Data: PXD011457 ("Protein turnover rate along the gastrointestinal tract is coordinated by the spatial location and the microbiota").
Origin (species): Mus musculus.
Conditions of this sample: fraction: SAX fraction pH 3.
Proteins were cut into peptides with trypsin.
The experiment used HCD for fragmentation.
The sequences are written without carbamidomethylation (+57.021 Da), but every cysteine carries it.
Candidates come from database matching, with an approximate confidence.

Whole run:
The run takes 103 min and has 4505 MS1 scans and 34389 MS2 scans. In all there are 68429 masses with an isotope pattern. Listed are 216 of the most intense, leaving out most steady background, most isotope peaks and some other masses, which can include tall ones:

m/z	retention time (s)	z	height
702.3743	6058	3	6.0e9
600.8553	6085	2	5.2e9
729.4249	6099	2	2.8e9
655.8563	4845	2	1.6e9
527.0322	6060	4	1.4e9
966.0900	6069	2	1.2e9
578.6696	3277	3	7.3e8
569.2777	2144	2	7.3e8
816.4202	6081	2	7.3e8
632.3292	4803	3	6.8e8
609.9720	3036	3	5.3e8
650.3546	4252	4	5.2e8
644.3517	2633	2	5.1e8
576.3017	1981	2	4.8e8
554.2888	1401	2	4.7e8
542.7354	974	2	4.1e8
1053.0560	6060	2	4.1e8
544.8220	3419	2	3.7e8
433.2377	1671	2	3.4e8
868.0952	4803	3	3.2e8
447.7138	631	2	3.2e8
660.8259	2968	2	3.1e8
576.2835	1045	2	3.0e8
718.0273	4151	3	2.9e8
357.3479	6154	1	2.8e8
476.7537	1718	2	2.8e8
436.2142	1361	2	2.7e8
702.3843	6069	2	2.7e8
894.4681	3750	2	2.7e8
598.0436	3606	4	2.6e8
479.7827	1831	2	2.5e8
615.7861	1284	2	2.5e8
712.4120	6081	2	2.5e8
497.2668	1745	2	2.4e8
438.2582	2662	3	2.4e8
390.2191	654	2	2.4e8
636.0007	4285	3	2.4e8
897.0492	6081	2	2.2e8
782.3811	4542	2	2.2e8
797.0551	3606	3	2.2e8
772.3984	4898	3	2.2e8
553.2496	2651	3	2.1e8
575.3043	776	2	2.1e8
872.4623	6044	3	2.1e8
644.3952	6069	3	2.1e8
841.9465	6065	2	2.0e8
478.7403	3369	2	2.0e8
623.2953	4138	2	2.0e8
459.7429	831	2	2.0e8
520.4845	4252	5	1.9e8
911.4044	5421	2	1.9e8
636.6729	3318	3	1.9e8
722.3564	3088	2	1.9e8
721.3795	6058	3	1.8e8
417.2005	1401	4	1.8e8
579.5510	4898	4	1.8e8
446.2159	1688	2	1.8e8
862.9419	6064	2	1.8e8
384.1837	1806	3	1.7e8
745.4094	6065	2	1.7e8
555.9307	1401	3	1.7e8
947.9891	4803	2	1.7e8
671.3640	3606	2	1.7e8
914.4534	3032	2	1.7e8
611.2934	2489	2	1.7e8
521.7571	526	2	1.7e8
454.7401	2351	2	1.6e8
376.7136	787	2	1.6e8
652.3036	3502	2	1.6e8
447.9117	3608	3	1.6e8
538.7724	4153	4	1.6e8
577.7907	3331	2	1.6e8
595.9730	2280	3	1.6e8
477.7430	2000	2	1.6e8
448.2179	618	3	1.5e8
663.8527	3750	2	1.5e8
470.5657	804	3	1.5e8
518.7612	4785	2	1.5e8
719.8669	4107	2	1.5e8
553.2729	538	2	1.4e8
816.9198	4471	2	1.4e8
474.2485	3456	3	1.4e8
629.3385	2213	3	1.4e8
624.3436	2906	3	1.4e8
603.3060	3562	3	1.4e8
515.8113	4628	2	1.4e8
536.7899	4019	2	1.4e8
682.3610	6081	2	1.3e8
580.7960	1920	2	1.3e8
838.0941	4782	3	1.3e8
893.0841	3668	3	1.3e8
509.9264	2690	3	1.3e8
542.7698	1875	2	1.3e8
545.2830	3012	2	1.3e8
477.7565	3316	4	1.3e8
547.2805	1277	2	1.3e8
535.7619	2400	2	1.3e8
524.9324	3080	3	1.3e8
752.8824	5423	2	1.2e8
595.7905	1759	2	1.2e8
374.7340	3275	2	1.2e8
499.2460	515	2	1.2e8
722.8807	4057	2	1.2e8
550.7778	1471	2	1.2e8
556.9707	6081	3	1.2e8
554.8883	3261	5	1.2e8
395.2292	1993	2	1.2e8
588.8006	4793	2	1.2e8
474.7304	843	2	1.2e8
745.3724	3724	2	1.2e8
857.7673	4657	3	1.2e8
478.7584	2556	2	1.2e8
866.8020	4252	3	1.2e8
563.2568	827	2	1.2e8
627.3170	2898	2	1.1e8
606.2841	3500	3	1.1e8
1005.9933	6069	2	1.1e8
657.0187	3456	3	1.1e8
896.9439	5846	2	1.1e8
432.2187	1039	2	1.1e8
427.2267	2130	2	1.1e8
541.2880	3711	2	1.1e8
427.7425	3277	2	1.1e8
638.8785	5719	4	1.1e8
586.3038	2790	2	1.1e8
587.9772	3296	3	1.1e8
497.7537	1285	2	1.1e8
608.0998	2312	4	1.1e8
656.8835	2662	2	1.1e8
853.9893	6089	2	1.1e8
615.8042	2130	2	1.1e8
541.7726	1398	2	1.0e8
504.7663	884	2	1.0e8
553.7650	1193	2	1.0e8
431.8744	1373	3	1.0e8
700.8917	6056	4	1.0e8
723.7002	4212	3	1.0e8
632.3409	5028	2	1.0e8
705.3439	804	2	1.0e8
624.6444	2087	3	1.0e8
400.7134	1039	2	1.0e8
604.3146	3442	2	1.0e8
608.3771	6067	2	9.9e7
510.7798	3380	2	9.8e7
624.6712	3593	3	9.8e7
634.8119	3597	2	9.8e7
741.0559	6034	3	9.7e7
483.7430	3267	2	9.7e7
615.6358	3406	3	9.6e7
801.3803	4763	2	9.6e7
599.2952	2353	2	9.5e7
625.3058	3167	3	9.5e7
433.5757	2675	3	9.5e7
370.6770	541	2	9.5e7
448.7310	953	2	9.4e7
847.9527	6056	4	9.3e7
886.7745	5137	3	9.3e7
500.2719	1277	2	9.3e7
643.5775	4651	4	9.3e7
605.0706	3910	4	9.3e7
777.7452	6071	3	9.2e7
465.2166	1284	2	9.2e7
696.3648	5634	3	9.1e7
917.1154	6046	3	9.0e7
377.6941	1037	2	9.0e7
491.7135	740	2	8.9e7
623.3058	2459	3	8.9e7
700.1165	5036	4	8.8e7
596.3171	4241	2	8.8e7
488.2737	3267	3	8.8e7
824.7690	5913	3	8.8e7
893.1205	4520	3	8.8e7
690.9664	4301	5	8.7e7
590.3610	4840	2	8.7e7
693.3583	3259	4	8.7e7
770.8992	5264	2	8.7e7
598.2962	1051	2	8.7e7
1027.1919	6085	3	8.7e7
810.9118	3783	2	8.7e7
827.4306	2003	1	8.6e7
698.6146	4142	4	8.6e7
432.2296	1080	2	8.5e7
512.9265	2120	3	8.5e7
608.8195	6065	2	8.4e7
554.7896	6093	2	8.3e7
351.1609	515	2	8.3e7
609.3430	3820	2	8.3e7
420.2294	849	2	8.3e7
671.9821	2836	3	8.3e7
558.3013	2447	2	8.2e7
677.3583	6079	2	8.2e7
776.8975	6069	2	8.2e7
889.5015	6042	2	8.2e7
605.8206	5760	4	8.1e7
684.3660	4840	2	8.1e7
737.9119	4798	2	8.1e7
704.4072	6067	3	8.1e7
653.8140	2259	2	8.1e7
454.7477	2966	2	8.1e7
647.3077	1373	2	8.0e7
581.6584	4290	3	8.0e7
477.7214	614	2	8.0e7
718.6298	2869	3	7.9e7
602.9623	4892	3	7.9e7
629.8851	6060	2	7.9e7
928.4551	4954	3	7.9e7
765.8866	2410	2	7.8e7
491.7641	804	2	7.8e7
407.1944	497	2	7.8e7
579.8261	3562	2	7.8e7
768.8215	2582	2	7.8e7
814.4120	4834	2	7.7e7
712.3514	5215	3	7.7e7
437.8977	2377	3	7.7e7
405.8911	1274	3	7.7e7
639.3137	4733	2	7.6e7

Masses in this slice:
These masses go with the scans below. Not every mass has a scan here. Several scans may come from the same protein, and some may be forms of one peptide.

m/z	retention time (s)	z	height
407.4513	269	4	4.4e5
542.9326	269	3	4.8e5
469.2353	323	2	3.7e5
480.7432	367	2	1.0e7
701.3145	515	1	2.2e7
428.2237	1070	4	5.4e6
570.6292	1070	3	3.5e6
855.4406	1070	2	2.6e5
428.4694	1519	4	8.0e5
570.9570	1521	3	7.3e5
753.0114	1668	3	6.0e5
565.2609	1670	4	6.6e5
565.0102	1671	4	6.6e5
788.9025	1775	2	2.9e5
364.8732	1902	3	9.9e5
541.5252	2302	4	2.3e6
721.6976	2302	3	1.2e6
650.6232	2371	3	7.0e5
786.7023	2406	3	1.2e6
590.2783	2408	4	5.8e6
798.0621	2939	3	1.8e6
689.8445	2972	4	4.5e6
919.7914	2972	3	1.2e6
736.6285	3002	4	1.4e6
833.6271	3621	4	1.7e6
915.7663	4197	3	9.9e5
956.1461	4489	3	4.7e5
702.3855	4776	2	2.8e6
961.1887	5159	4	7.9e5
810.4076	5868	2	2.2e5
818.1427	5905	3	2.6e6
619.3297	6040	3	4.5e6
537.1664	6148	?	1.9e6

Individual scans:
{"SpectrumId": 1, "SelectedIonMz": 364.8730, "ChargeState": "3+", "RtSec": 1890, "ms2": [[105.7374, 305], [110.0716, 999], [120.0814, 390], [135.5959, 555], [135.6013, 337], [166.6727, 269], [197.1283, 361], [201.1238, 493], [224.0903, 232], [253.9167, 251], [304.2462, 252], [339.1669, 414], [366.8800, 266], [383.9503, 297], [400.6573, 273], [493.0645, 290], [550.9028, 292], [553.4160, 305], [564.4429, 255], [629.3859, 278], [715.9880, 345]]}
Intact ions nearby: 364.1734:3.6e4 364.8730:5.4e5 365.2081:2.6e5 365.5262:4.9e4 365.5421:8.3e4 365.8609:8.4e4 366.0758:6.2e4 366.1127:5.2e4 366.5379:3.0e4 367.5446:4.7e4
Matches: not identified

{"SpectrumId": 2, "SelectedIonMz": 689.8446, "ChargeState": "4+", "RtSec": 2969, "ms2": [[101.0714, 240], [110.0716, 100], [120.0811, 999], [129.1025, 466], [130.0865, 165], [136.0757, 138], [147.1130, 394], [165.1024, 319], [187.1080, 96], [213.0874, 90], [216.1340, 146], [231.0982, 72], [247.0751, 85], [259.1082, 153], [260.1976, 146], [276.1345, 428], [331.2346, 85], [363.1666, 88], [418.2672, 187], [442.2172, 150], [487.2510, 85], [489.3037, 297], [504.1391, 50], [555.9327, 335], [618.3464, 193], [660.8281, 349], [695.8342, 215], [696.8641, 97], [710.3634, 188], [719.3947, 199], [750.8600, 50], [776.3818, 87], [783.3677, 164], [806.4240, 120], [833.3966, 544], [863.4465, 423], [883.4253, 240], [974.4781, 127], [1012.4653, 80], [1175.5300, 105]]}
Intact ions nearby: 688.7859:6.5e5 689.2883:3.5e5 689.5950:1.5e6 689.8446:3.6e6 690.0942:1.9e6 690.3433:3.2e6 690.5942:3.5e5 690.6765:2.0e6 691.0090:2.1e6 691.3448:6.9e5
Matches: {"FQSKYEPRFHVMDVQGSTEASAIK at M+1": "99%"}
Identified fragments:
* 101.0714 = imm Q
* 110.0716 = imm H
* 120.0811 = imm F
* 129.1025 = y1-H2O
* 130.0865 = y1-NH3
* 136.0757 = imm Y
* 147.1130 = y1
* 213.0874 = int TE-H2O
* 216.1340 = int SK
* 231.0982 = int TE
* 247.0751 = int MD
* 259.1082 = b2-NH3
* 260.1976 = y2
* 276.1345 = b2
* 331.2346 = y3
* 363.1666 = b3
* 418.2672 = y4
* 487.2510 = y10-H2O²⁺
* 489.3037 = y5
* 555.9327 = b13³⁺
* 618.3464 = y6
* 660.8281 = b10²⁺
* 710.3634 = b11²⁺
* 719.3947 = y7
* 783.3677 = b6
* 806.4240 = y8
* 833.3966 = b13²⁺
* 863.4465 = y9
* 974.4781 = y10-NH3

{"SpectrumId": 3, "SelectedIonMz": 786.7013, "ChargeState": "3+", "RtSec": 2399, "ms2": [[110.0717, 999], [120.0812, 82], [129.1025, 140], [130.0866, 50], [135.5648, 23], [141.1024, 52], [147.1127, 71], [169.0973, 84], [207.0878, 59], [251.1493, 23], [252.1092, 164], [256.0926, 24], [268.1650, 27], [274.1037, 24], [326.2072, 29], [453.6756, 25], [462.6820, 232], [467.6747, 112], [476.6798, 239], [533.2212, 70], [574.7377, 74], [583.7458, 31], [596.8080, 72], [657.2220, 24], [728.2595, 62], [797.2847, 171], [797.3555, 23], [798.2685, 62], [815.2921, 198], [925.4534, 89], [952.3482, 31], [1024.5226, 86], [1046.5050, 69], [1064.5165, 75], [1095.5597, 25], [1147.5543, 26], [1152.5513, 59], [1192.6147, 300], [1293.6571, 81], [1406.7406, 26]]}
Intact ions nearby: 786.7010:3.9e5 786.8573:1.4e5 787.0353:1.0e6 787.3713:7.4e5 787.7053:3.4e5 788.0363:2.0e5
Matches: {"HNNCMASHLTPAVYARLCDK": "99%"}
Identified fragments:
* 110.0717 = imm H
* 129.1025 = y1-H2O
* 130.0866 = y1-NH3
* 141.1024 = int PA-CO
* 147.1127 = y1
* 169.0973 = int PA
* 251.1493 = int HL
* 252.1092 = b2
* 268.1650 = int PAV
* 467.6747 = b8-H2O²⁺
* 476.6798 = b8²⁺
* 533.2212 = b9²⁺
* 574.7377 = b10-H2O²⁺
* 583.7458 = b10²⁺
* 596.8080 = y10²⁺
* 657.2220 = b5
* 728.2595 = b6
* 797.2847 = b7-H2O
* 798.2685 = b7-NH3
* 815.2921 = b7
* 925.4534 = y7
* 952.3482 = b8
* 1024.5226 = y8
* 1095.5597 = y9
* 1192.6147 = y10
* 1293.6571 = y11
* 1406.7406 = y12

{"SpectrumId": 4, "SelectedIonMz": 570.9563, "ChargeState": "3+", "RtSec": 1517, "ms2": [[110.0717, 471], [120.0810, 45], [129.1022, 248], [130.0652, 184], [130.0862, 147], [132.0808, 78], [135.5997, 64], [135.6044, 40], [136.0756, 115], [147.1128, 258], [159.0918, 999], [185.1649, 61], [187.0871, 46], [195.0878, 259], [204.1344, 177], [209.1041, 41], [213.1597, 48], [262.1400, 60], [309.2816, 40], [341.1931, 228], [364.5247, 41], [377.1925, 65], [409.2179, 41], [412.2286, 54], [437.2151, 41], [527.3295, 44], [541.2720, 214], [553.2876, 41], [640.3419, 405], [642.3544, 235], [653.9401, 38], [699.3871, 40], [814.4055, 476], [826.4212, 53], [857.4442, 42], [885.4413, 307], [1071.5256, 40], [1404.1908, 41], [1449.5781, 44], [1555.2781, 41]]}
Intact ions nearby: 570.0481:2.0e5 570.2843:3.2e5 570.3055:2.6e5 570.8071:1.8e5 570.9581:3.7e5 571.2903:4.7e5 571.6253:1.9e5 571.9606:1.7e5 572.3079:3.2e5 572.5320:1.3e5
Matches: {"IVRASN[Deamidated]GDAWVEAHGK": "99%"}
Identified fragments:
* 110.0717 = imm H
* 129.1022 = y1-H2O
* 130.0862 = y1-NH3
* 147.1128 = y1
* 159.0918 = imm W
* 185.1649 = a2
* 195.0878 = int HG
* 204.1344 = y2
* 209.1041 = int AH
* 213.1597 = b2
* 341.1931 = y3
* 412.2286 = y4
* 437.2151 = int VEAH
* 527.3295 = b5
* 541.2720 = y5
* 640.3419 = y6
* 642.3544 = b6
* 814.4055 = b8
* 826.4212 = y7
* 857.4442 = a9
* 885.4413 = b9
* 1071.5256 = b10

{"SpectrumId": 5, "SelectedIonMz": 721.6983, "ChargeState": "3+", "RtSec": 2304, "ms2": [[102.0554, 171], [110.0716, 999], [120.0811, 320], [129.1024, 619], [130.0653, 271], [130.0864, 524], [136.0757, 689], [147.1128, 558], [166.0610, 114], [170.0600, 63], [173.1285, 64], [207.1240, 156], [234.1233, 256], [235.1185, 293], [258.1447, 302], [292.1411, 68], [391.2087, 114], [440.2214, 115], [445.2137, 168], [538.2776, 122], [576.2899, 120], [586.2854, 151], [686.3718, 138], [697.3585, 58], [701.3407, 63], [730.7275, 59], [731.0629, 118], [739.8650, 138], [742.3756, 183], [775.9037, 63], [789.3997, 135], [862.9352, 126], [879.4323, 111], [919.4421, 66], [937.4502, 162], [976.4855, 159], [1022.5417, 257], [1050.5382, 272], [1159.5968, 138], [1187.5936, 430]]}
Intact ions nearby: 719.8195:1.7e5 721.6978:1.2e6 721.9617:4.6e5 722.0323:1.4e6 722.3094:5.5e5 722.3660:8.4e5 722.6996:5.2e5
Matches: {"NFASRPYTIHPHGVFYEK": "99%"}
Identified fragments:
* 102.0554 = imm E
* 110.0716 = imm H
* 120.0811 = imm F
* 129.1024 = y1-H2O
* 130.0864 = y1-NH3
* 136.0757 = imm Y
* 147.1128 = y1
* 207.1240 = int HP-CO
* 234.1233 = a2
* 235.1185 = int HP
* 258.1447 = y2-H2O
* 292.1411 = int PHG
* 391.2087 = int PHGV
* 440.2214 = y7²⁺
* 538.2776 = int PHGVF
* 576.2899 = b5
* 586.2854 = y4
* 701.3407 = int PHGVFY
* 739.8650 = b13²⁺
* 742.3756 = y6
* 789.3997 = b14²⁺
* 862.9352 = b15²⁺
* 879.4323 = y7
* 919.4421 = b8-H2O
* 937.4502 = b8
* 976.4855 = y8
* 1022.5417 = a9
* 1050.5382 = b9
* 1159.5968 = a10
* 1187.5936 = b10

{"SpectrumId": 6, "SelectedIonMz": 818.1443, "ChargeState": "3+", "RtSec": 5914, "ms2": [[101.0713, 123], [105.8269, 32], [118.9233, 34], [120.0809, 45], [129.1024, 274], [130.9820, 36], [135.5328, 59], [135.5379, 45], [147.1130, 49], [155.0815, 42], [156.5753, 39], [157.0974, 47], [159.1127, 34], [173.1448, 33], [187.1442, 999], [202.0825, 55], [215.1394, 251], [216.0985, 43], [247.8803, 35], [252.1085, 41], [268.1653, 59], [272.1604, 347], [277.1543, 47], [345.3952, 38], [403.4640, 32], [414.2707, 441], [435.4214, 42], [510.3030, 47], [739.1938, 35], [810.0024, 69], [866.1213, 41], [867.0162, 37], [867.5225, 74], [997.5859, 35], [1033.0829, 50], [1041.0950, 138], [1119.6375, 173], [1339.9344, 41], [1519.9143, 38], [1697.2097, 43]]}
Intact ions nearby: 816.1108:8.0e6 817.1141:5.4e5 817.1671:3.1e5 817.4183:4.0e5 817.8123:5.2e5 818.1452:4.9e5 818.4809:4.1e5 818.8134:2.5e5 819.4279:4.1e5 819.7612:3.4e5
Matches: {"TIGVSNFNPLQIERILNKPGLK at M+1": "90%"}
Identified fragments:
* 101.0713 = imm Q
* 120.0809 = imm F
* 129.1024 = y1-H2O
* 147.1130 = y1
* 155.0815 = int PG
* 157.0974 = int GV
* 159.1127 = y3²⁺
* 187.1442 = a2
* 202.0825 = int SN
* 215.1394 = b2
* 268.1653 = int PGL
* 272.1604 = b3
* 414.2707 = y4
* 810.0024 = y14²⁺
* 997.5859 = y17²⁺
* 1041.0950 = y18²⁺

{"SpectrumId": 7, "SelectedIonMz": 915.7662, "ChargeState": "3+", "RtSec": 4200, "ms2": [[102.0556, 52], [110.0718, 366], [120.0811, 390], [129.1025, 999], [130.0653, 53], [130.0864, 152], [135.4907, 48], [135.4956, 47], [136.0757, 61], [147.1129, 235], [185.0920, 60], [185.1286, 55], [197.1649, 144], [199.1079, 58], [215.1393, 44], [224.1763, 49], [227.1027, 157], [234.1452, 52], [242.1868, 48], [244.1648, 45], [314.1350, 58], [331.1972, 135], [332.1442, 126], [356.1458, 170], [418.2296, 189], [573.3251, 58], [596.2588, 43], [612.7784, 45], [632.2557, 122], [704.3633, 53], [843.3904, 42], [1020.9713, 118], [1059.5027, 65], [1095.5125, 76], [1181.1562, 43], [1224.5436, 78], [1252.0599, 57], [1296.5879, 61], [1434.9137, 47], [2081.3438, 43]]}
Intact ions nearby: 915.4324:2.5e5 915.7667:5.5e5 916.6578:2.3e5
Matches: {"KLTTEMPEEFEIAESMSRTDSPSK at M+2": "90%"}
Identified fragments:
* 102.0556 = imm E
* 120.0811 = imm F
* 129.1025 = y1-H2O
* 130.0864 = y1-NH3
* 147.1129 = y1
* 224.1763 = b2-H2O
* 234.1452 = y2
* 242.1868 = b2
* 314.1350 = int TTE-H2O
* 331.1972 = y3
* 332.1442 = int TTE
* 356.1458 = int PEE
* 418.2296 = y4
* 573.3251 = b5
* 612.7784 = y11²⁺
* 632.2557 = int PEEFE
* 704.3633 = b6
* 1059.5027 = b9
* 1095.5125 = y10
* 1224.5436 = y11

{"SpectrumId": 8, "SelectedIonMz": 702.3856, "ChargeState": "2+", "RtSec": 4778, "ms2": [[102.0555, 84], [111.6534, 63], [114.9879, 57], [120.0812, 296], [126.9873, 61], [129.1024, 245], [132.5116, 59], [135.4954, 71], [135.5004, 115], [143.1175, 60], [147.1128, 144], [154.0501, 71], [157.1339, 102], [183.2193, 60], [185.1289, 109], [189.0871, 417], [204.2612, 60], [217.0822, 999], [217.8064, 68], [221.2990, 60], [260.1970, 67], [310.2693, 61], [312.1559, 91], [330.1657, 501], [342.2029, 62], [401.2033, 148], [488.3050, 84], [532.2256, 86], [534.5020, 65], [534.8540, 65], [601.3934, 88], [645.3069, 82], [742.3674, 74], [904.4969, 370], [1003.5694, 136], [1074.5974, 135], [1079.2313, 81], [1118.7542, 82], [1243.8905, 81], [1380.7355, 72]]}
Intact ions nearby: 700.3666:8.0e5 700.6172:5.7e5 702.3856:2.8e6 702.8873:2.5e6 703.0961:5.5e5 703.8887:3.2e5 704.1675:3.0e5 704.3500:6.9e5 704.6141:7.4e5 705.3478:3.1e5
Matches: {"SELAVSSELDLLK": "99%"}
Identified fragments:
* 102.0555 = imm E
* 129.1024 = y1-H2O
* 147.1128 = y1
* 157.1339 = int LA-CO
* 185.1289 = int LA
* 189.0871 = a2
* 217.0822 = b2
* 260.1970 = y2
* 312.1559 = b3-H2O
* 330.1657 = b3
* 342.2029 = int LDL
* 401.2033 = b4
* 488.3050 = y4
* 601.3934 = y5
* 904.4969 = y8
* 1003.5694 = y9
* 1074.5974 = y10

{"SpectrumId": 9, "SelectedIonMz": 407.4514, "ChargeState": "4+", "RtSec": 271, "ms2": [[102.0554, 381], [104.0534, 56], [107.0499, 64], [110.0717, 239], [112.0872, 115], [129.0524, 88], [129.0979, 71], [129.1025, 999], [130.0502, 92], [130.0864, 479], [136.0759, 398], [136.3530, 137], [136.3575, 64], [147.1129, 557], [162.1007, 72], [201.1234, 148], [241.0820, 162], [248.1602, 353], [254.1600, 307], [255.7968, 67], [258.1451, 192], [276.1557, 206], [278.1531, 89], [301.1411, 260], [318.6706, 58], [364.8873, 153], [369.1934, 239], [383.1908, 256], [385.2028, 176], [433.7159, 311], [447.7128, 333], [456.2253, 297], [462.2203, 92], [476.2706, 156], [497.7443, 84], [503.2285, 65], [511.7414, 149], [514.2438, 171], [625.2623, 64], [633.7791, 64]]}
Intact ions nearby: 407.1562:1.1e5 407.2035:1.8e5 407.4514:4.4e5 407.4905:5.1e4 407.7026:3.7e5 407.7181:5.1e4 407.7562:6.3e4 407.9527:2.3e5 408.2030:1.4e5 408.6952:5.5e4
Matches: {"RGHREEEQEDLTK": "99%"}
Identified fragments:
* 102.0554 = imm E
* 110.0717 = imm H
* 112.0872 = imm R-NH3
* 129.1025 = y1-H2O
* 130.0864 = y1-NH3
* 147.1129 = y1
* 248.1602 = y2
* 255.7968 = b6³⁺
* 318.6706 = b5²⁺
* 383.1908 = b6²⁺
* 447.7128 = b7²⁺
* 476.2706 = y4
* 503.2285 = b8-NH3²⁺
* 511.7414 = b8²⁺
* 625.2623 = b10-NH3²⁺
* 633.7791 = b10²⁺

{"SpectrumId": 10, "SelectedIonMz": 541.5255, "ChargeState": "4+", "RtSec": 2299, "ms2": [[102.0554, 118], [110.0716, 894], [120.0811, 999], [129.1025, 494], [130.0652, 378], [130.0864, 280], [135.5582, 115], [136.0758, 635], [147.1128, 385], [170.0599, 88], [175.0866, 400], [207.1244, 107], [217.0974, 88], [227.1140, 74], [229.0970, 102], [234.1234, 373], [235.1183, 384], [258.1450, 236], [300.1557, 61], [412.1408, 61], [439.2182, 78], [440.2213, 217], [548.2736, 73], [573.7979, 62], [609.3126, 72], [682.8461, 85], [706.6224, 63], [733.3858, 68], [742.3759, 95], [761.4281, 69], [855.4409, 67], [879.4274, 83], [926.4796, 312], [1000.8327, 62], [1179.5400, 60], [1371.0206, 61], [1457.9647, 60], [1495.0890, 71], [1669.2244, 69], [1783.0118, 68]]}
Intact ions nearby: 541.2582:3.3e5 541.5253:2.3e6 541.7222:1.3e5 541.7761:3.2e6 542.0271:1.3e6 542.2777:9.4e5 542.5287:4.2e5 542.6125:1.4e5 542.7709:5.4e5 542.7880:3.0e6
Same neutral mass as scan 5, in a different charge state and at about the same time. Recurring here: scan 5's y1, y6, y7 and y7²⁺.
Matches: {"NFASRPYTIHPHGVFYEK": "60%"}
Identified fragments:
* 102.0554 = imm E
* 110.0716 = imm H
* 120.0811 = imm F
* 129.1025 = y1-H2O
* 130.0864 = y1-NH3
* 136.0758 = imm Y
* 147.1128 = y1
* 207.1244 = int HP-CO
* 234.1234 = a2
* 235.1183 = int HP
* 258.1450 = y2-H2O
* 439.2182 = y3
* 440.2213 = y7²⁺
* 548.2736 = y9-H2O²⁺
* 742.3759 = y6
* 879.4274 = y7

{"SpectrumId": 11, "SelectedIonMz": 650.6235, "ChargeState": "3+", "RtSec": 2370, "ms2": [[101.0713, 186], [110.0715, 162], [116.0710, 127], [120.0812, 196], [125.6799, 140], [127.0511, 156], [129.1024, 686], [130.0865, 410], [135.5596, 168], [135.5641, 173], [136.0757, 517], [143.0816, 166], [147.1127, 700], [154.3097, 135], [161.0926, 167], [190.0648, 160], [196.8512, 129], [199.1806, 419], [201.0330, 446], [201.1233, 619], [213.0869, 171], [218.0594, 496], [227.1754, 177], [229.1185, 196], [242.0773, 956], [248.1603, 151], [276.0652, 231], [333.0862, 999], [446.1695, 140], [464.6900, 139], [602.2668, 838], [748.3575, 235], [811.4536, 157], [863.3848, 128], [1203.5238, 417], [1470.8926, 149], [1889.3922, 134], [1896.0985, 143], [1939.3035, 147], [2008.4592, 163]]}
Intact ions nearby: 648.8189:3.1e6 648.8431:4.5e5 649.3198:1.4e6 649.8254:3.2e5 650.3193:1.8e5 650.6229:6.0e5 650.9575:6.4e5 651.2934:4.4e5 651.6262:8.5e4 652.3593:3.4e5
Matches: {"GCDLISTPDQDHTDFTK": "99%"}
Identified fragments:
* 101.0713 = imm Q
* 110.0715 = imm H
* 116.0710 = y2-NH3²⁺
* 120.0812 = imm F
* 129.1024 = y1-H2O
* 130.0865 = y1-NH3
* 147.1127 = y1
* 190.0648 = a2
* 199.1806 = int LI-CO
* 201.1233 = int IS
* 213.0869 = int PD
* 218.0594 = b2
* 227.1754 = int LI
* 229.1185 = int DL
* 248.1603 = y2
* 276.0652 = int CD
* 333.0862 = b3
* 446.1695 = b4
* 602.2668 = y10²⁺
* 748.3575 = y6
* 863.3848 = y7
* 1203.5238 = y10

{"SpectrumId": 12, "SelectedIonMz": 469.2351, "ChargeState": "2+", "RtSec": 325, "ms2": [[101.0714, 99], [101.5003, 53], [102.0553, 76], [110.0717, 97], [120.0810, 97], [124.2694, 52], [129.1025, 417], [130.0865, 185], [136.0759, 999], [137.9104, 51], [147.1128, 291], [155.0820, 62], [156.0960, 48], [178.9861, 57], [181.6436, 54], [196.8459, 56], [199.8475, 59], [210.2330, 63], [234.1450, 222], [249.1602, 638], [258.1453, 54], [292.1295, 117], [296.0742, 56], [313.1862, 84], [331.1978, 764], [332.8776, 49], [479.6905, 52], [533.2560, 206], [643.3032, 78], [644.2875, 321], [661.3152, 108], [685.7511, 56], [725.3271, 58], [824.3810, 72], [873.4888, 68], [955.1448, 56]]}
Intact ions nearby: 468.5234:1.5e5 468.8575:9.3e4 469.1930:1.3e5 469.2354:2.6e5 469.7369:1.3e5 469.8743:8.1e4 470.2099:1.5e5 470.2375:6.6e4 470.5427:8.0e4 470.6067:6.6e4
Matches: {"LYQSDPSK": "99%"}
Identified fragments:
* 101.0714 = imm Q
* 129.1025 = y1-H2O
* 130.0865 = y1-NH3
* 136.0759 = imm Y
* 147.1128 = y1
* 234.1450 = y2
* 249.1602 = a2
* 292.1295 = int YQ
* 313.1862 = y3-H2O
* 331.1978 = y3
* 533.2560 = y5
* 643.3032 = y6-H2O
* 644.2875 = y6-NH3
* 661.3152 = y6
* 824.3810 = y7

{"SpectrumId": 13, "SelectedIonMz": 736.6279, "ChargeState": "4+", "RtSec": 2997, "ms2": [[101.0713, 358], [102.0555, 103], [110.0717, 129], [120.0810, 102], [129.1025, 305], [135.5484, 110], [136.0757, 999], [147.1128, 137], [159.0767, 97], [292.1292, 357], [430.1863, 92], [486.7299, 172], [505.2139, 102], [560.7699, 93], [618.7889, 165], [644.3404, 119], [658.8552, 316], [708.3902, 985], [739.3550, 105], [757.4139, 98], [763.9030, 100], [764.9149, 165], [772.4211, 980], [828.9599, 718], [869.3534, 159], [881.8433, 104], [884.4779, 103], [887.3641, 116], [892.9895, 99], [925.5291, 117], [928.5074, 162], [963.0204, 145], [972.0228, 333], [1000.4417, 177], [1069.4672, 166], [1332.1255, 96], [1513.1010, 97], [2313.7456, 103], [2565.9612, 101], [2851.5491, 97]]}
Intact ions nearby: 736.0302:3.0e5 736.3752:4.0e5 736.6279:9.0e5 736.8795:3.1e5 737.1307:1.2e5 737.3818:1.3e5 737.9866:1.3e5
Matches: {"YQQHQDSLSAQLQVVYEHRSRLEK at M+1": "90%"}
Identified fragments:
* 101.0713 = imm Q
* 102.0555 = imm E
* 110.0717 = imm H
* 129.1025 = y1-H2O
* 136.0757 = imm Y
* 147.1128 = y1
* 159.0767 = int SA
* 292.1292 = b2
* 658.8552 = y10²⁺
* 708.3902 = y11²⁺
* 763.9030 = y12-NH3²⁺
* 772.4211 = y12²⁺
* 828.9599 = y13²⁺
* 869.3534 = b7-H2O
* 884.4779 = y14-NH3²⁺
* 887.3641 = b7
* 892.9895 = y14²⁺
* 925.5291 = y7
* 928.5074 = y15²⁺
* 963.0204 = y16-H2O²⁺
* 972.0228 = y16²⁺
* 1000.4417 = b8
* 1069.4672 = b9-H2O

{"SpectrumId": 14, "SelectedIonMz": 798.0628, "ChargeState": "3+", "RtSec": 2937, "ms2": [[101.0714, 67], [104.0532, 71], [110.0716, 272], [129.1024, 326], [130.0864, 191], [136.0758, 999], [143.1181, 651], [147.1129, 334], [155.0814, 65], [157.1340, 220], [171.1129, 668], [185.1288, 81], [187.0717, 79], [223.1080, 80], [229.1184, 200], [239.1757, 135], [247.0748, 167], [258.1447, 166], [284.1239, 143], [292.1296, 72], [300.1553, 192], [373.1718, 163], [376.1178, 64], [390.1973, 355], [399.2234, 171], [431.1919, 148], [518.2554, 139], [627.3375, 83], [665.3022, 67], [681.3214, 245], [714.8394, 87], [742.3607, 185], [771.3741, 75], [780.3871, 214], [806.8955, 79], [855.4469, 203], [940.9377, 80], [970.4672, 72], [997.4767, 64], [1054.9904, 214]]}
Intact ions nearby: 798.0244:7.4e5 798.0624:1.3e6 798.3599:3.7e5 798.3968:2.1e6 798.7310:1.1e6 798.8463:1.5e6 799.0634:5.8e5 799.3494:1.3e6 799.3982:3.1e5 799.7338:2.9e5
Matches: {"VAIDLGYRHIDCAQVYQNEK": "99%"}
Identified fragments:
* 101.0714 = imm Q
* 110.0716 = imm H
* 129.1024 = y1-H2O
* 130.0864 = y1-NH3
* 136.0758 = imm Y
* 143.1181 = a2
* 147.1129 = y1
* 157.1340 = int AI-CO
* 171.1129 = b2
* 185.1288 = int AI
* 229.1184 = int ID
* 258.1447 = y2-H2O
* 292.1296 = int YQ
* 300.1553 = int AID
* 373.1718 = y3-NH3
* 390.1973 = y3
* 399.2234 = b4
* 518.2554 = y4
* 627.3375 = b11²⁺
* 681.3214 = y5
* 780.3871 = y6
* 806.8955 = b14²⁺
* 940.9377 = y15²⁺
* 997.4767 = y16²⁺
* 1054.9904 = y17²⁺

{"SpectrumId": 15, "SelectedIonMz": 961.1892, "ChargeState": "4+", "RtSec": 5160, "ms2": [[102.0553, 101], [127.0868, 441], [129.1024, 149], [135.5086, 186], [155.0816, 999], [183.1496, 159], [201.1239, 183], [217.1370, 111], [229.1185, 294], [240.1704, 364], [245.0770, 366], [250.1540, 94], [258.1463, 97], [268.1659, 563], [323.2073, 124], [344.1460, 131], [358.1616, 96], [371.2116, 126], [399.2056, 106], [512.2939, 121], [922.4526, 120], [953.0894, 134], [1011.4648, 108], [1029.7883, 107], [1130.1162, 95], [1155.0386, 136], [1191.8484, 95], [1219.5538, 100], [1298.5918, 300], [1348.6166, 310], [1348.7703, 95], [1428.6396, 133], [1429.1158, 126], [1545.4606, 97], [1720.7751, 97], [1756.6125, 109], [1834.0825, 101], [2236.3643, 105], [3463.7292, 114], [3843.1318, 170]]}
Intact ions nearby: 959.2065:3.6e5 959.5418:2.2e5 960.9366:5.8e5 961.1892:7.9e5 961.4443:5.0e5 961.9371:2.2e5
Matches: {"GPIMLDEVECTGTESSLASCRSLGWMVSRCGHEK at M+2": "60%"}
Identified fragments:
* 102.0553 = imm E
* 127.0868 = a2
* 129.1024 = y1-H2O
* 155.0816 = b2
* 201.1239 = int SL
* 229.1185 = int LD
* 240.1704 = a3
* 245.0770 = int DE
* 250.1540 = b3-H2O
* 258.1463 = y2-H2O
* 268.1659 = b3
* 344.1460 = int DEV
* 358.1616 = int LDE
* 371.2116 = a4
* 399.2056 = b4
* 512.2939 = b5
* 1348.6166 = y24²⁺
* 1428.6396 = y25²⁺

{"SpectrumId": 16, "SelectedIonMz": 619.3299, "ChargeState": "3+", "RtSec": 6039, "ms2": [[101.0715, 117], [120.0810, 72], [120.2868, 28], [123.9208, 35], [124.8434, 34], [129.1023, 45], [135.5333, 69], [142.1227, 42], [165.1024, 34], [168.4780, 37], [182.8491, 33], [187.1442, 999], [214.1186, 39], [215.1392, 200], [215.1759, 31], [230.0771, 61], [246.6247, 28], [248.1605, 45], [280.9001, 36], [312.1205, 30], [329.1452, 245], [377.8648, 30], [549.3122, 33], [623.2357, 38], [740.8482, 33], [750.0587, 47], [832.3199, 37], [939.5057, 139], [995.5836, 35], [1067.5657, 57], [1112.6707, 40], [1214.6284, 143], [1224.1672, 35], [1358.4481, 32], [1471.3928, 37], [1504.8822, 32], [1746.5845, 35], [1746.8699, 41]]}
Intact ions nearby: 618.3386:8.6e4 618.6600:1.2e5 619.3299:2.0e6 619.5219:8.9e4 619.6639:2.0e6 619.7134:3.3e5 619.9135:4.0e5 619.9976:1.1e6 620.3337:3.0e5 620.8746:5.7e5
Matches: {"TIVNDVFQGSMRIFTK": "90%"}
Identified fragments:
* 101.0715 = imm Q
* 120.0810 = imm F
* 129.1023 = y1-H2O
* 187.1442 = a2
* 214.1186 = int VN
* 215.1392 = b2
* 230.0771 = int ND
* 248.1605 = y2
* 329.1452 = int VND
* 939.5057 = y8
* 1067.5657 = y9
* 1214.6284 = y10

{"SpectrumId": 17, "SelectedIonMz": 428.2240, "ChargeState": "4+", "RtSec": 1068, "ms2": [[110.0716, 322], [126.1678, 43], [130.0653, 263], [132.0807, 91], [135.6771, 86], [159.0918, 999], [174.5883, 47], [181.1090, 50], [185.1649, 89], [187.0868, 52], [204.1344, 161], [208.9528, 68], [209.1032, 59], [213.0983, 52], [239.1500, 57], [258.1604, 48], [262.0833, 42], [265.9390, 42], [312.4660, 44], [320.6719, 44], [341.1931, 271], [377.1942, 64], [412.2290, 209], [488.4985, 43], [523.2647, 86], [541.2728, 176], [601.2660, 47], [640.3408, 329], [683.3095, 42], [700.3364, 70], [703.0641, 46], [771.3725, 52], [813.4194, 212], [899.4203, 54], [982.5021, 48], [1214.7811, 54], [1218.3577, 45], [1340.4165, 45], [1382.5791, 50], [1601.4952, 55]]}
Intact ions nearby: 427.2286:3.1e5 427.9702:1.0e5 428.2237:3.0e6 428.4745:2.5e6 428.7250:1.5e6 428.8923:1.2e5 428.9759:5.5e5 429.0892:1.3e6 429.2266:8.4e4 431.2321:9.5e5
Against scan 4, this peptide measures about 0.98 Da lighter. Recurring here: scan 4's y2, y3, y4, y5 and y6. Shifted by that mass: that scan's b8 to 813.4194.
Matches: {"IVRASNGDAWVEAHGK": "90%"}
Identified fragments:
* 110.0716 = imm H
* 159.0918 = imm W
* 181.1090 = int AH-CO
* 185.1649 = a2
* 204.1344 = y2
* 209.1032 = int AH
* 320.6719 = y6²⁺
* 341.1931 = y3
* 412.2290 = y4
* 523.2647 = y5-H2O
* 541.2728 = y5
* 640.3408 = y6
* 813.4194 = b8

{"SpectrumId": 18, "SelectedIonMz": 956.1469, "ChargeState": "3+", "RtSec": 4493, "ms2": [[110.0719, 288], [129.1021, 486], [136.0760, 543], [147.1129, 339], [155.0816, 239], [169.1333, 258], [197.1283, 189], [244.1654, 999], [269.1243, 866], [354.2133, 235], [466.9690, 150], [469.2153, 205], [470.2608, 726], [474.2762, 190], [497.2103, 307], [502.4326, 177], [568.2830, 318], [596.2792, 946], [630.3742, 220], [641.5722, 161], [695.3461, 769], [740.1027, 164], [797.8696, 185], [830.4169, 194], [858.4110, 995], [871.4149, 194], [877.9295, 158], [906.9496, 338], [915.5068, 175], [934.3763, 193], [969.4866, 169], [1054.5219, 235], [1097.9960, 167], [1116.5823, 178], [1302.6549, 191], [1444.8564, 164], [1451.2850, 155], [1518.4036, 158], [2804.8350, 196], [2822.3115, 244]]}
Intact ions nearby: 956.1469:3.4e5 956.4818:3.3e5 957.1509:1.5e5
Matches: {"SNASHVVYPVPGNLEEEEWVRPVMK": "90%"}
Identified fragments:
* 110.0719 = imm H
* 129.1021 = y1-H2O
* 136.0760 = imm Y
* 147.1129 = y1
* 155.0816 = int PG
* 169.1333 = int PV-CO
* 197.1283 = int PV
* 269.1243 = int PGN
* 469.2153 = a5
* 474.2762 = y4
* 497.2103 = b5
* 568.2830 = a6
* 596.2792 = b6
* 630.3742 = y5
* 695.3461 = b7
* 830.4169 = a8
* 858.4110 = b8
* 906.9496 = y15²⁺
* 1054.5219 = b10
* 1302.6549 = y10

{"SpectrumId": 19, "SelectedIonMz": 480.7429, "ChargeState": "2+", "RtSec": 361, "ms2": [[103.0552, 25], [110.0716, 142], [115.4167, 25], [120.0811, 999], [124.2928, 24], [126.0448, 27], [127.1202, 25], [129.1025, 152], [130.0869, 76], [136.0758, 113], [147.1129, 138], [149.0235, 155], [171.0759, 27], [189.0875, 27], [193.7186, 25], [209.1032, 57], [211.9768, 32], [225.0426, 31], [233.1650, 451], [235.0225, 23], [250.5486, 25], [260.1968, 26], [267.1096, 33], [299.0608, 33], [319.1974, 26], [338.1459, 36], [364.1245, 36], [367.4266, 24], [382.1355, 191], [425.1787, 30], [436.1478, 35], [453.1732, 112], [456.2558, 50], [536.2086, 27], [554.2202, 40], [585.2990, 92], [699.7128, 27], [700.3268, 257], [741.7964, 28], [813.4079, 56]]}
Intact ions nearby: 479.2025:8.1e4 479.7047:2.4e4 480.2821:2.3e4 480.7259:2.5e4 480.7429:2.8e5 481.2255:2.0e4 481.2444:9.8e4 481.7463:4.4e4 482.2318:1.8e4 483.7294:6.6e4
Matches: {"FIDEHATK": "99%"}
Identified fragments:
* 110.0716 = imm H
* 120.0811 = imm F
* 129.1025 = y1-H2O
* 130.0869 = y1-NH3
* 147.1129 = y1
* 209.1032 = int HA
* 233.1650 = a2
* 267.1096 = int EH
* 319.1974 = y3
* 338.1459 = int EHA
* 364.1245 = int DEH-H2O
* 382.1355 = int DEH
* 453.1732 = int DEHA
* 456.2558 = y4
* 585.2990 = y5
* 700.3268 = y6
* 813.4079 = y7

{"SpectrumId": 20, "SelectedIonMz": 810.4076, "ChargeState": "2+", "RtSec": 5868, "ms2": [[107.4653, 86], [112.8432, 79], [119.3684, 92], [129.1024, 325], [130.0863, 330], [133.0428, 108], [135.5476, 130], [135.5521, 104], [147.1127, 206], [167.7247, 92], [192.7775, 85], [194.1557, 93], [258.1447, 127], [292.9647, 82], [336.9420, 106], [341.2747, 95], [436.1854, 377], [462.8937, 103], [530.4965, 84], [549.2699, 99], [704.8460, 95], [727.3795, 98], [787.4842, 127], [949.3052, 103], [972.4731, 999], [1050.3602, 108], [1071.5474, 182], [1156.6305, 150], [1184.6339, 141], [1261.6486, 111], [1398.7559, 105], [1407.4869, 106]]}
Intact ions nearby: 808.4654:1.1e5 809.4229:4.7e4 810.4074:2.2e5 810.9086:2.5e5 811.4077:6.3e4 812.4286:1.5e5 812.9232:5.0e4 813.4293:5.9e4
Matches: {"[Gln->pyro-Glu]-QTFERLVDVICEK": "90%"}
Identified fragments:
* 129.1024 = y1-H2O
* 130.0863 = y1-NH3
* 133.0428 = imm C(cam)
* 147.1127 = y1
* 258.1447 = y2-H2O
* 436.1854 = y3
* 549.2699 = y4
* 972.4731 = b8
* 1071.5474 = b9
* 1156.6305 = a10
* 1184.6339 = b10

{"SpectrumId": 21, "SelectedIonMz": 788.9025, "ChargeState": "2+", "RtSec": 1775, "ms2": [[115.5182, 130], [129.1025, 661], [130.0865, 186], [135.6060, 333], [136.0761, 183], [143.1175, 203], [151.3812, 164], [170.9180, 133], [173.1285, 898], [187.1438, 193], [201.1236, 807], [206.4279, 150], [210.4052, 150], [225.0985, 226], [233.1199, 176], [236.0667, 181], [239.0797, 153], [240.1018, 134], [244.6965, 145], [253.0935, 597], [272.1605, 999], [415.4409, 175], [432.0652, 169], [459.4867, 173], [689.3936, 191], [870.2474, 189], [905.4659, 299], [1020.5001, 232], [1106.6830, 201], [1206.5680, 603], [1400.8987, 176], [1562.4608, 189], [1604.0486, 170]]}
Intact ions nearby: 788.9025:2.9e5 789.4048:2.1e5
Matches: {"TVAVWDSETGERVK": "90%"}
Identified fragments:
* 129.1025 = y1-H2O
* 130.0865 = y1-NH3
* 173.1285 = a2
* 201.1236 = b2
* 272.1605 = b3
* 689.3936 = y6
* 905.4659 = y8
* 1020.5001 = y9
* 1206.5680 = y10

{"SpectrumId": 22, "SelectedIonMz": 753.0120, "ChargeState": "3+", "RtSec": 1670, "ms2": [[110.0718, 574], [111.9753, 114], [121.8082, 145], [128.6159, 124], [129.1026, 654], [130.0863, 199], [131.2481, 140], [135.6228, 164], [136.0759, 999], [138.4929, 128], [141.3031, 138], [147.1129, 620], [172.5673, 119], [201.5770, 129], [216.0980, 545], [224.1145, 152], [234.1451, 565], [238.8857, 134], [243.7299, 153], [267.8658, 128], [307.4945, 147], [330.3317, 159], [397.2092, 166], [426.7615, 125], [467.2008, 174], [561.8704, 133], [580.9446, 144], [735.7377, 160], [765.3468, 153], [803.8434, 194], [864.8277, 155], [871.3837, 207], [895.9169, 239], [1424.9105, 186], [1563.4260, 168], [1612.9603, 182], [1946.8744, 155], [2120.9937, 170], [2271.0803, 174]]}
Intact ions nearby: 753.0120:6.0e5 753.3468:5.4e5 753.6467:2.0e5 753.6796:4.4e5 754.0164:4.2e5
Matches: {"SQNHPDSRAIMYEETTYSK": "90%"}
Identified fragments:
* 110.0718 = imm H
* 129.1026 = y1-H2O
* 130.0863 = y1-NH3
* 136.0759 = imm Y
* 147.1129 = y1
* 216.0980 = b2
* 234.1451 = y2
* 397.2092 = y3
* 467.2008 = b4
* 765.3468 = b13²⁺
* 871.3837 = b15-H2O²⁺
* 895.9169 = y15²⁺

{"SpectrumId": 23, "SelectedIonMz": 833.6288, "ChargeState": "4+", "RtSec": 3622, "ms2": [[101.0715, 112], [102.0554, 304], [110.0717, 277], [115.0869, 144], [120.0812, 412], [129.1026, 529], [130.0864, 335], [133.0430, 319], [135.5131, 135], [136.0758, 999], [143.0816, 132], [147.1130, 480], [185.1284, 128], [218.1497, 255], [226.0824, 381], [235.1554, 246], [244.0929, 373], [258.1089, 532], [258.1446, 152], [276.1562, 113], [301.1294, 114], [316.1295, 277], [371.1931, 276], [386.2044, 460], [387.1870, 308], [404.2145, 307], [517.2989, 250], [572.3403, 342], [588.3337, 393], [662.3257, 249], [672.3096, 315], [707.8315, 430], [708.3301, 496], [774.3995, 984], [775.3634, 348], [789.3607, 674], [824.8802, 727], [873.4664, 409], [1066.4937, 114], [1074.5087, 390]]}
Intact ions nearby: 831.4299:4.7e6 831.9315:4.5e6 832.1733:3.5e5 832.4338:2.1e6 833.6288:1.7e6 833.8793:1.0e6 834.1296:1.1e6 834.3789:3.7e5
Matches: {"AAIDAGYRHIDCAYAYCNENEVGEAIQEK at M+1": "95%"}
Identified fragments:
* 101.0715 = imm Q
* 102.0554 = imm E
* 110.0717 = imm H
* 115.0869 = a2
* 129.1026 = y1-H2O
* 130.0864 = y1-NH3
* 133.0430 = imm C(cam)
* 136.0758 = imm Y
* 143.0816 = b2
* 147.1130 = y1
* 185.1284 = int AI
* 226.0824 = int NE-H2O
* 244.0929 = int NE
* 258.1089 = int QE
* 258.1446 = y2-H2O
* 276.1562 = y2
* 371.1931 = b4
* 386.2044 = y3-H2O
* 387.1870 = y3-NH3
* 404.2145 = y3
* 517.2989 = y4
* 588.3337 = y5
* 672.3096 = b12²⁺
* 707.8315 = b13²⁺
* 708.3301 = b13²⁺ iso1
* 774.3995 = y7
* 789.3607 = b14²⁺
* 824.8802 = b15²⁺
* 873.4664 = y8

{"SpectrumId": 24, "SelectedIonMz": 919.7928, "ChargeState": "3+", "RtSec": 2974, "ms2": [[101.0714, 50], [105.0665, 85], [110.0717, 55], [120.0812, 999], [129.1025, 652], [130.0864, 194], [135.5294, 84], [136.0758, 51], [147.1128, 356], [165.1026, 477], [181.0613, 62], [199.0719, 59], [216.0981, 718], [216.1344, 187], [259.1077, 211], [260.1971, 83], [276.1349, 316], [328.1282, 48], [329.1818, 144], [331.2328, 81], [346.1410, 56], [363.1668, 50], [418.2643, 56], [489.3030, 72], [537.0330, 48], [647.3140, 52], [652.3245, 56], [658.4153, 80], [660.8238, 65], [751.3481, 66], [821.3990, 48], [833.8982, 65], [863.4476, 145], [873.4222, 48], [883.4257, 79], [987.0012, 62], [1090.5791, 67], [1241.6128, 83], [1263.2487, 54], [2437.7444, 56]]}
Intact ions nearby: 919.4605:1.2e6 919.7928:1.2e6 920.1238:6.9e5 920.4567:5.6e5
Matches: {"FQSKYEPRFHVMDVQGSTEASAIK at M+2": "90%"}
Identified fragments:
* 101.0714 = imm Q
* 110.0717 = imm H
* 120.0812 = imm F
* 129.1025 = y1-H2O
* 130.0864 = y1-NH3
* 136.0758 = imm Y
* 147.1128 = y1
* 216.0981 = int QS
* 216.1344 = int SK
* 259.1077 = b2-NH3
* 260.1971 = y2
* 276.1349 = b2
* 331.2328 = y3
* 346.1410 = b3-NH3
* 363.1668 = b3
* 418.2643 = y4
* 489.3030 = y5
* 660.8238 = b10²⁺
* 863.4476 = y9
* 987.0012 = y18²⁺
* 1090.5791 = y11

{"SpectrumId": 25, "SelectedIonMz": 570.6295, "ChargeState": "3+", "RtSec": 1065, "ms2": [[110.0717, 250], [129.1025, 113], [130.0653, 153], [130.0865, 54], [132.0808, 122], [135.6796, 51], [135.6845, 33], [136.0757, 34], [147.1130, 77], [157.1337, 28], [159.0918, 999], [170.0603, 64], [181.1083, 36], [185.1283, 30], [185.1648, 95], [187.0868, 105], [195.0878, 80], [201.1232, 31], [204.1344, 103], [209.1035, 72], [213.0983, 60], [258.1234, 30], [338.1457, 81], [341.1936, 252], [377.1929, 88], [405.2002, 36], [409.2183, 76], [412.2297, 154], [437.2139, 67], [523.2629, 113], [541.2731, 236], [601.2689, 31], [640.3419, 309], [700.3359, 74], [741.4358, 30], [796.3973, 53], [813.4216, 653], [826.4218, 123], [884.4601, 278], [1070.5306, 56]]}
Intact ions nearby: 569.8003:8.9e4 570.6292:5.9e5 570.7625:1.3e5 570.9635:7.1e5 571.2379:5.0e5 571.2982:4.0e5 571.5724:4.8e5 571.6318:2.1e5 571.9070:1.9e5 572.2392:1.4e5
Same neutral mass as scan 17, at another charge and at about the same time. Recurring here: that scan's b8, y2, y3, y4, y5 and y6.
Matches: {"IVRASNGDAWVEAHGK": "99%"}
Identified fragments:
* 110.0717 = imm H
* 129.1025 = y1-H2O
* 130.0865 = y1-NH3
* 147.1130 = y1
* 159.0918 = imm W
* 181.1083 = int AH-CO
* 185.1648 = a2
* 195.0878 = int HG
* 204.1344 = y2
* 209.1035 = int AH
* 258.1234 = int AW
* 338.1457 = int EAH
* 341.1936 = y3
* 405.2002 = y7-NH3²⁺
* 412.2297 = y4
* 437.2139 = int VEAH
* 523.2629 = y5-H2O
* 541.2731 = y5
* 640.3419 = y6
* 796.3973 = b8-NH3
* 813.4216 = b8
* 826.4218 = y7
* 884.4601 = b9
* 1070.5306 = b10

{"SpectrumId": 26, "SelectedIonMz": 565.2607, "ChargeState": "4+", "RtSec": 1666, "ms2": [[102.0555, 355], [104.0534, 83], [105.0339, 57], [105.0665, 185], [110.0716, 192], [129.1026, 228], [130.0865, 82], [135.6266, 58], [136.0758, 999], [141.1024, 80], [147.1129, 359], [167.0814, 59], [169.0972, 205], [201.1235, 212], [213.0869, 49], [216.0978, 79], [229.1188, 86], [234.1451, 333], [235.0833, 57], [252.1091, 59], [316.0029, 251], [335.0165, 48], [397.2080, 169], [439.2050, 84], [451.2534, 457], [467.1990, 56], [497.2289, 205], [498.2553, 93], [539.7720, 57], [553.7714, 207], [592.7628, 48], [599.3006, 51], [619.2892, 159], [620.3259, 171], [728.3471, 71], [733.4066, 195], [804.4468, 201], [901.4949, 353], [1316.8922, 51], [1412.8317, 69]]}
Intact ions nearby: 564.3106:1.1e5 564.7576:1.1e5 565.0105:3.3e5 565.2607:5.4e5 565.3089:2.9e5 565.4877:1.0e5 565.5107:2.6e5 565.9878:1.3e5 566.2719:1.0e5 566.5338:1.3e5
Matches: {"SQNHPDSRAIMYEETTYSK at M+1": "99%"}
Identified fragments:
* 102.0555 = imm E
* 104.0534 = imm M
* 110.0716 = imm H
* 129.1026 = y1-H2O
* 130.0865 = y1-NH3
* 136.0758 = imm Y
* 147.1129 = y1
* 213.0869 = int PD
* 216.0978 = b2
* 234.1451 = y2
* 252.1091 = int NH
* 397.2080 = y3
* 439.2050 = a4
* 467.1990 = b4
* 497.2289 = b9²⁺
* 498.2553 = y4
* 553.7714 = b10²⁺
* 599.3006 = y5
* 619.2892 = b11²⁺
* 728.3471 = y6

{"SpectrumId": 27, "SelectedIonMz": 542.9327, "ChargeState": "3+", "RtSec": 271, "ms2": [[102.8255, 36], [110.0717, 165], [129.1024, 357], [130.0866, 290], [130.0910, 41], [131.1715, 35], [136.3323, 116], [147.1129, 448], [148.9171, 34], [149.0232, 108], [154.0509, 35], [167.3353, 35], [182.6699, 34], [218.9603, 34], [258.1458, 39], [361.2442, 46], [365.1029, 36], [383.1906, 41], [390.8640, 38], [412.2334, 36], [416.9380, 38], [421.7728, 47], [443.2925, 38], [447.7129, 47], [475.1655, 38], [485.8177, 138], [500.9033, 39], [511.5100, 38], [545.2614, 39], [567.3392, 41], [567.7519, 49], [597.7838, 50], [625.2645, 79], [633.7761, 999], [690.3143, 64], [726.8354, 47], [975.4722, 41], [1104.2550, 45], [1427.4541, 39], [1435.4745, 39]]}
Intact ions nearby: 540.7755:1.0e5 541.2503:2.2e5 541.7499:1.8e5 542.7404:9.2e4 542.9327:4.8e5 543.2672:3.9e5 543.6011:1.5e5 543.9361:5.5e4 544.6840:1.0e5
Same neutral mass as scan 9, in a different charge state and at about the same time. Shared peaks include that scan's b6²⁺, b7²⁺, b10²⁺ and y1.
Matches: {"RGHREEEQEDLTK": "90%"}
Identified fragments:
* 110.0717 = imm H
* 129.1024 = y1-H2O
* 130.0866 = y1-NH3
* 147.1129 = y1
* 361.2442 = y3
* 383.1906 = b6²⁺
* 447.7129 = b7²⁺
* 567.7519 = b9-NH3²⁺
* 625.2645 = b10-NH3²⁺
* 633.7761 = b10²⁺
* 690.3143 = b11²⁺
* 726.8354 = y12-H2O²⁺

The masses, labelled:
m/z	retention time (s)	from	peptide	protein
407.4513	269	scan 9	RGHREEEQEDLTK	Smarcc2
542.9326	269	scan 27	RGHREEEQEDLTK	Smarcc2
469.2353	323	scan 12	LYQSDPSK	Man2a1
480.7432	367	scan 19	FIDEHATK	Pdia4
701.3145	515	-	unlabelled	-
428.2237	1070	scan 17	IVRASNGDAWVEAHGK	Hspa9
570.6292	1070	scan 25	IVRASNGDAWVEAHGK	Hspa9
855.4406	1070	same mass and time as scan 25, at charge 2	IVRASNGDAWVEAHGK	Hspa9
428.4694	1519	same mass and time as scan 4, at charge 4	IVRASN[Deamidated]GDAWVEAHGK	Hspa9
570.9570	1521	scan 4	IVRASN[Deamidated]GDAWVEAHGK	Hspa9
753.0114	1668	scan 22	SQNHPDSRAIMYEETTYSK	Msh6
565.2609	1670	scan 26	SQNHPDSRAIMYEETTYSK at M+1	Msh6
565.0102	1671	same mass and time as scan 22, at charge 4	SQNHPDSRAIMYEETTYSK	Msh6
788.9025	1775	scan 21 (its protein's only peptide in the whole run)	TVAVWDSETGERVK	Snrnp40 (rests on one peptide)
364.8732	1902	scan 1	unlabelled	-
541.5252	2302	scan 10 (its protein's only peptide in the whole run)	NFASRPYTIHPHGVFYEK (uncertain)	Heph, if the peptide is right (rests on one peptide)
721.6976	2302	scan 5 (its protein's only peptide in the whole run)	NFASRPYTIHPHGVFYEK	Heph (rests on one peptide)
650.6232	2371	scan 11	GCDLISTPDQDHTDFTK	Tpk1
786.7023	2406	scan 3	HNNCMASHLTPAVYARLCDK	Ckmt1
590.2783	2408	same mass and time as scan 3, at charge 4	HNNCMASHLTPAVYARLCDK	Ckmt1
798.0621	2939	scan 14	VAIDLGYRHIDCAQVYQNEK	Akr1b1
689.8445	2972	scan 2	FQSKYEPRFHVMDVQGSTEASAIK at M+1	Pdia4
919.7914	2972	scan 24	FQSKYEPRFHVMDVQGSTEASAIK at M+2	Pdia4
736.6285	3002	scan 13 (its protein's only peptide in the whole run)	YQQHQDSLSAQLQVVYEHRSRLEK at M+1	Golim4 (rests on one peptide)
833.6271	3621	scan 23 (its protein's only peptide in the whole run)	AAIDAGYRHIDCAYAYCNENEVGEAIQEK at M+1	Akr1b8 (rests on one peptide)
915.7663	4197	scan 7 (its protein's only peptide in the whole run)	KLTTEMPEEFEIAESMSRTDSPSK at M+2	Tjp3 (rests on one peptide)
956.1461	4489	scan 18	SNASHVVYPVPGNLEEEEWVRPVMK	Smarcc2
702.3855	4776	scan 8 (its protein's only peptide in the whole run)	SELAVSSELDLLK	Lgals3bp (rests on one peptide)
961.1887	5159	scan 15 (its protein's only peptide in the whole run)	GPIMLDEVECTGTESSLASCRSLGWMVSRCGHEK at M+2 (uncertain)	Lgals3bp, if the peptide is right (rests on one peptide)
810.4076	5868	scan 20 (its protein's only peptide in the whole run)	[Gln->pyro-Glu]-QTFERLVDVICEK	Rab3a (rests on one peptide)
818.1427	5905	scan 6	TIGVSNFNPLQIERILNKPGLK at M+1	Akr1b1
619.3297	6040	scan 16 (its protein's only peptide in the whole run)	TIVNDVFQGSMRIFTK	Usp39 (rests on one peptide)
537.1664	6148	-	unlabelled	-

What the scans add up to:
- Scans 2, 19 and 24: 2 peptides of Protein disulfide-isomerase A4 (Pdia4, P08003). These scans cover residues 356-379 and 623-630 of its 638 residues.
- Scans 6 and 14: 2 peptides of Aldo-keto reductase family 1 member B1 (Akr1b1, P45376). These scans cover residues 34-53 and 156-177 of its 316 residues.
- Scans 9, 18 and 27: 2 peptides of SWI/SNF complex subunit SMARCC2 (Smarcc2, Q6PDG5). These scans cover residues 172-196 and 329-341 of its 1213 residues.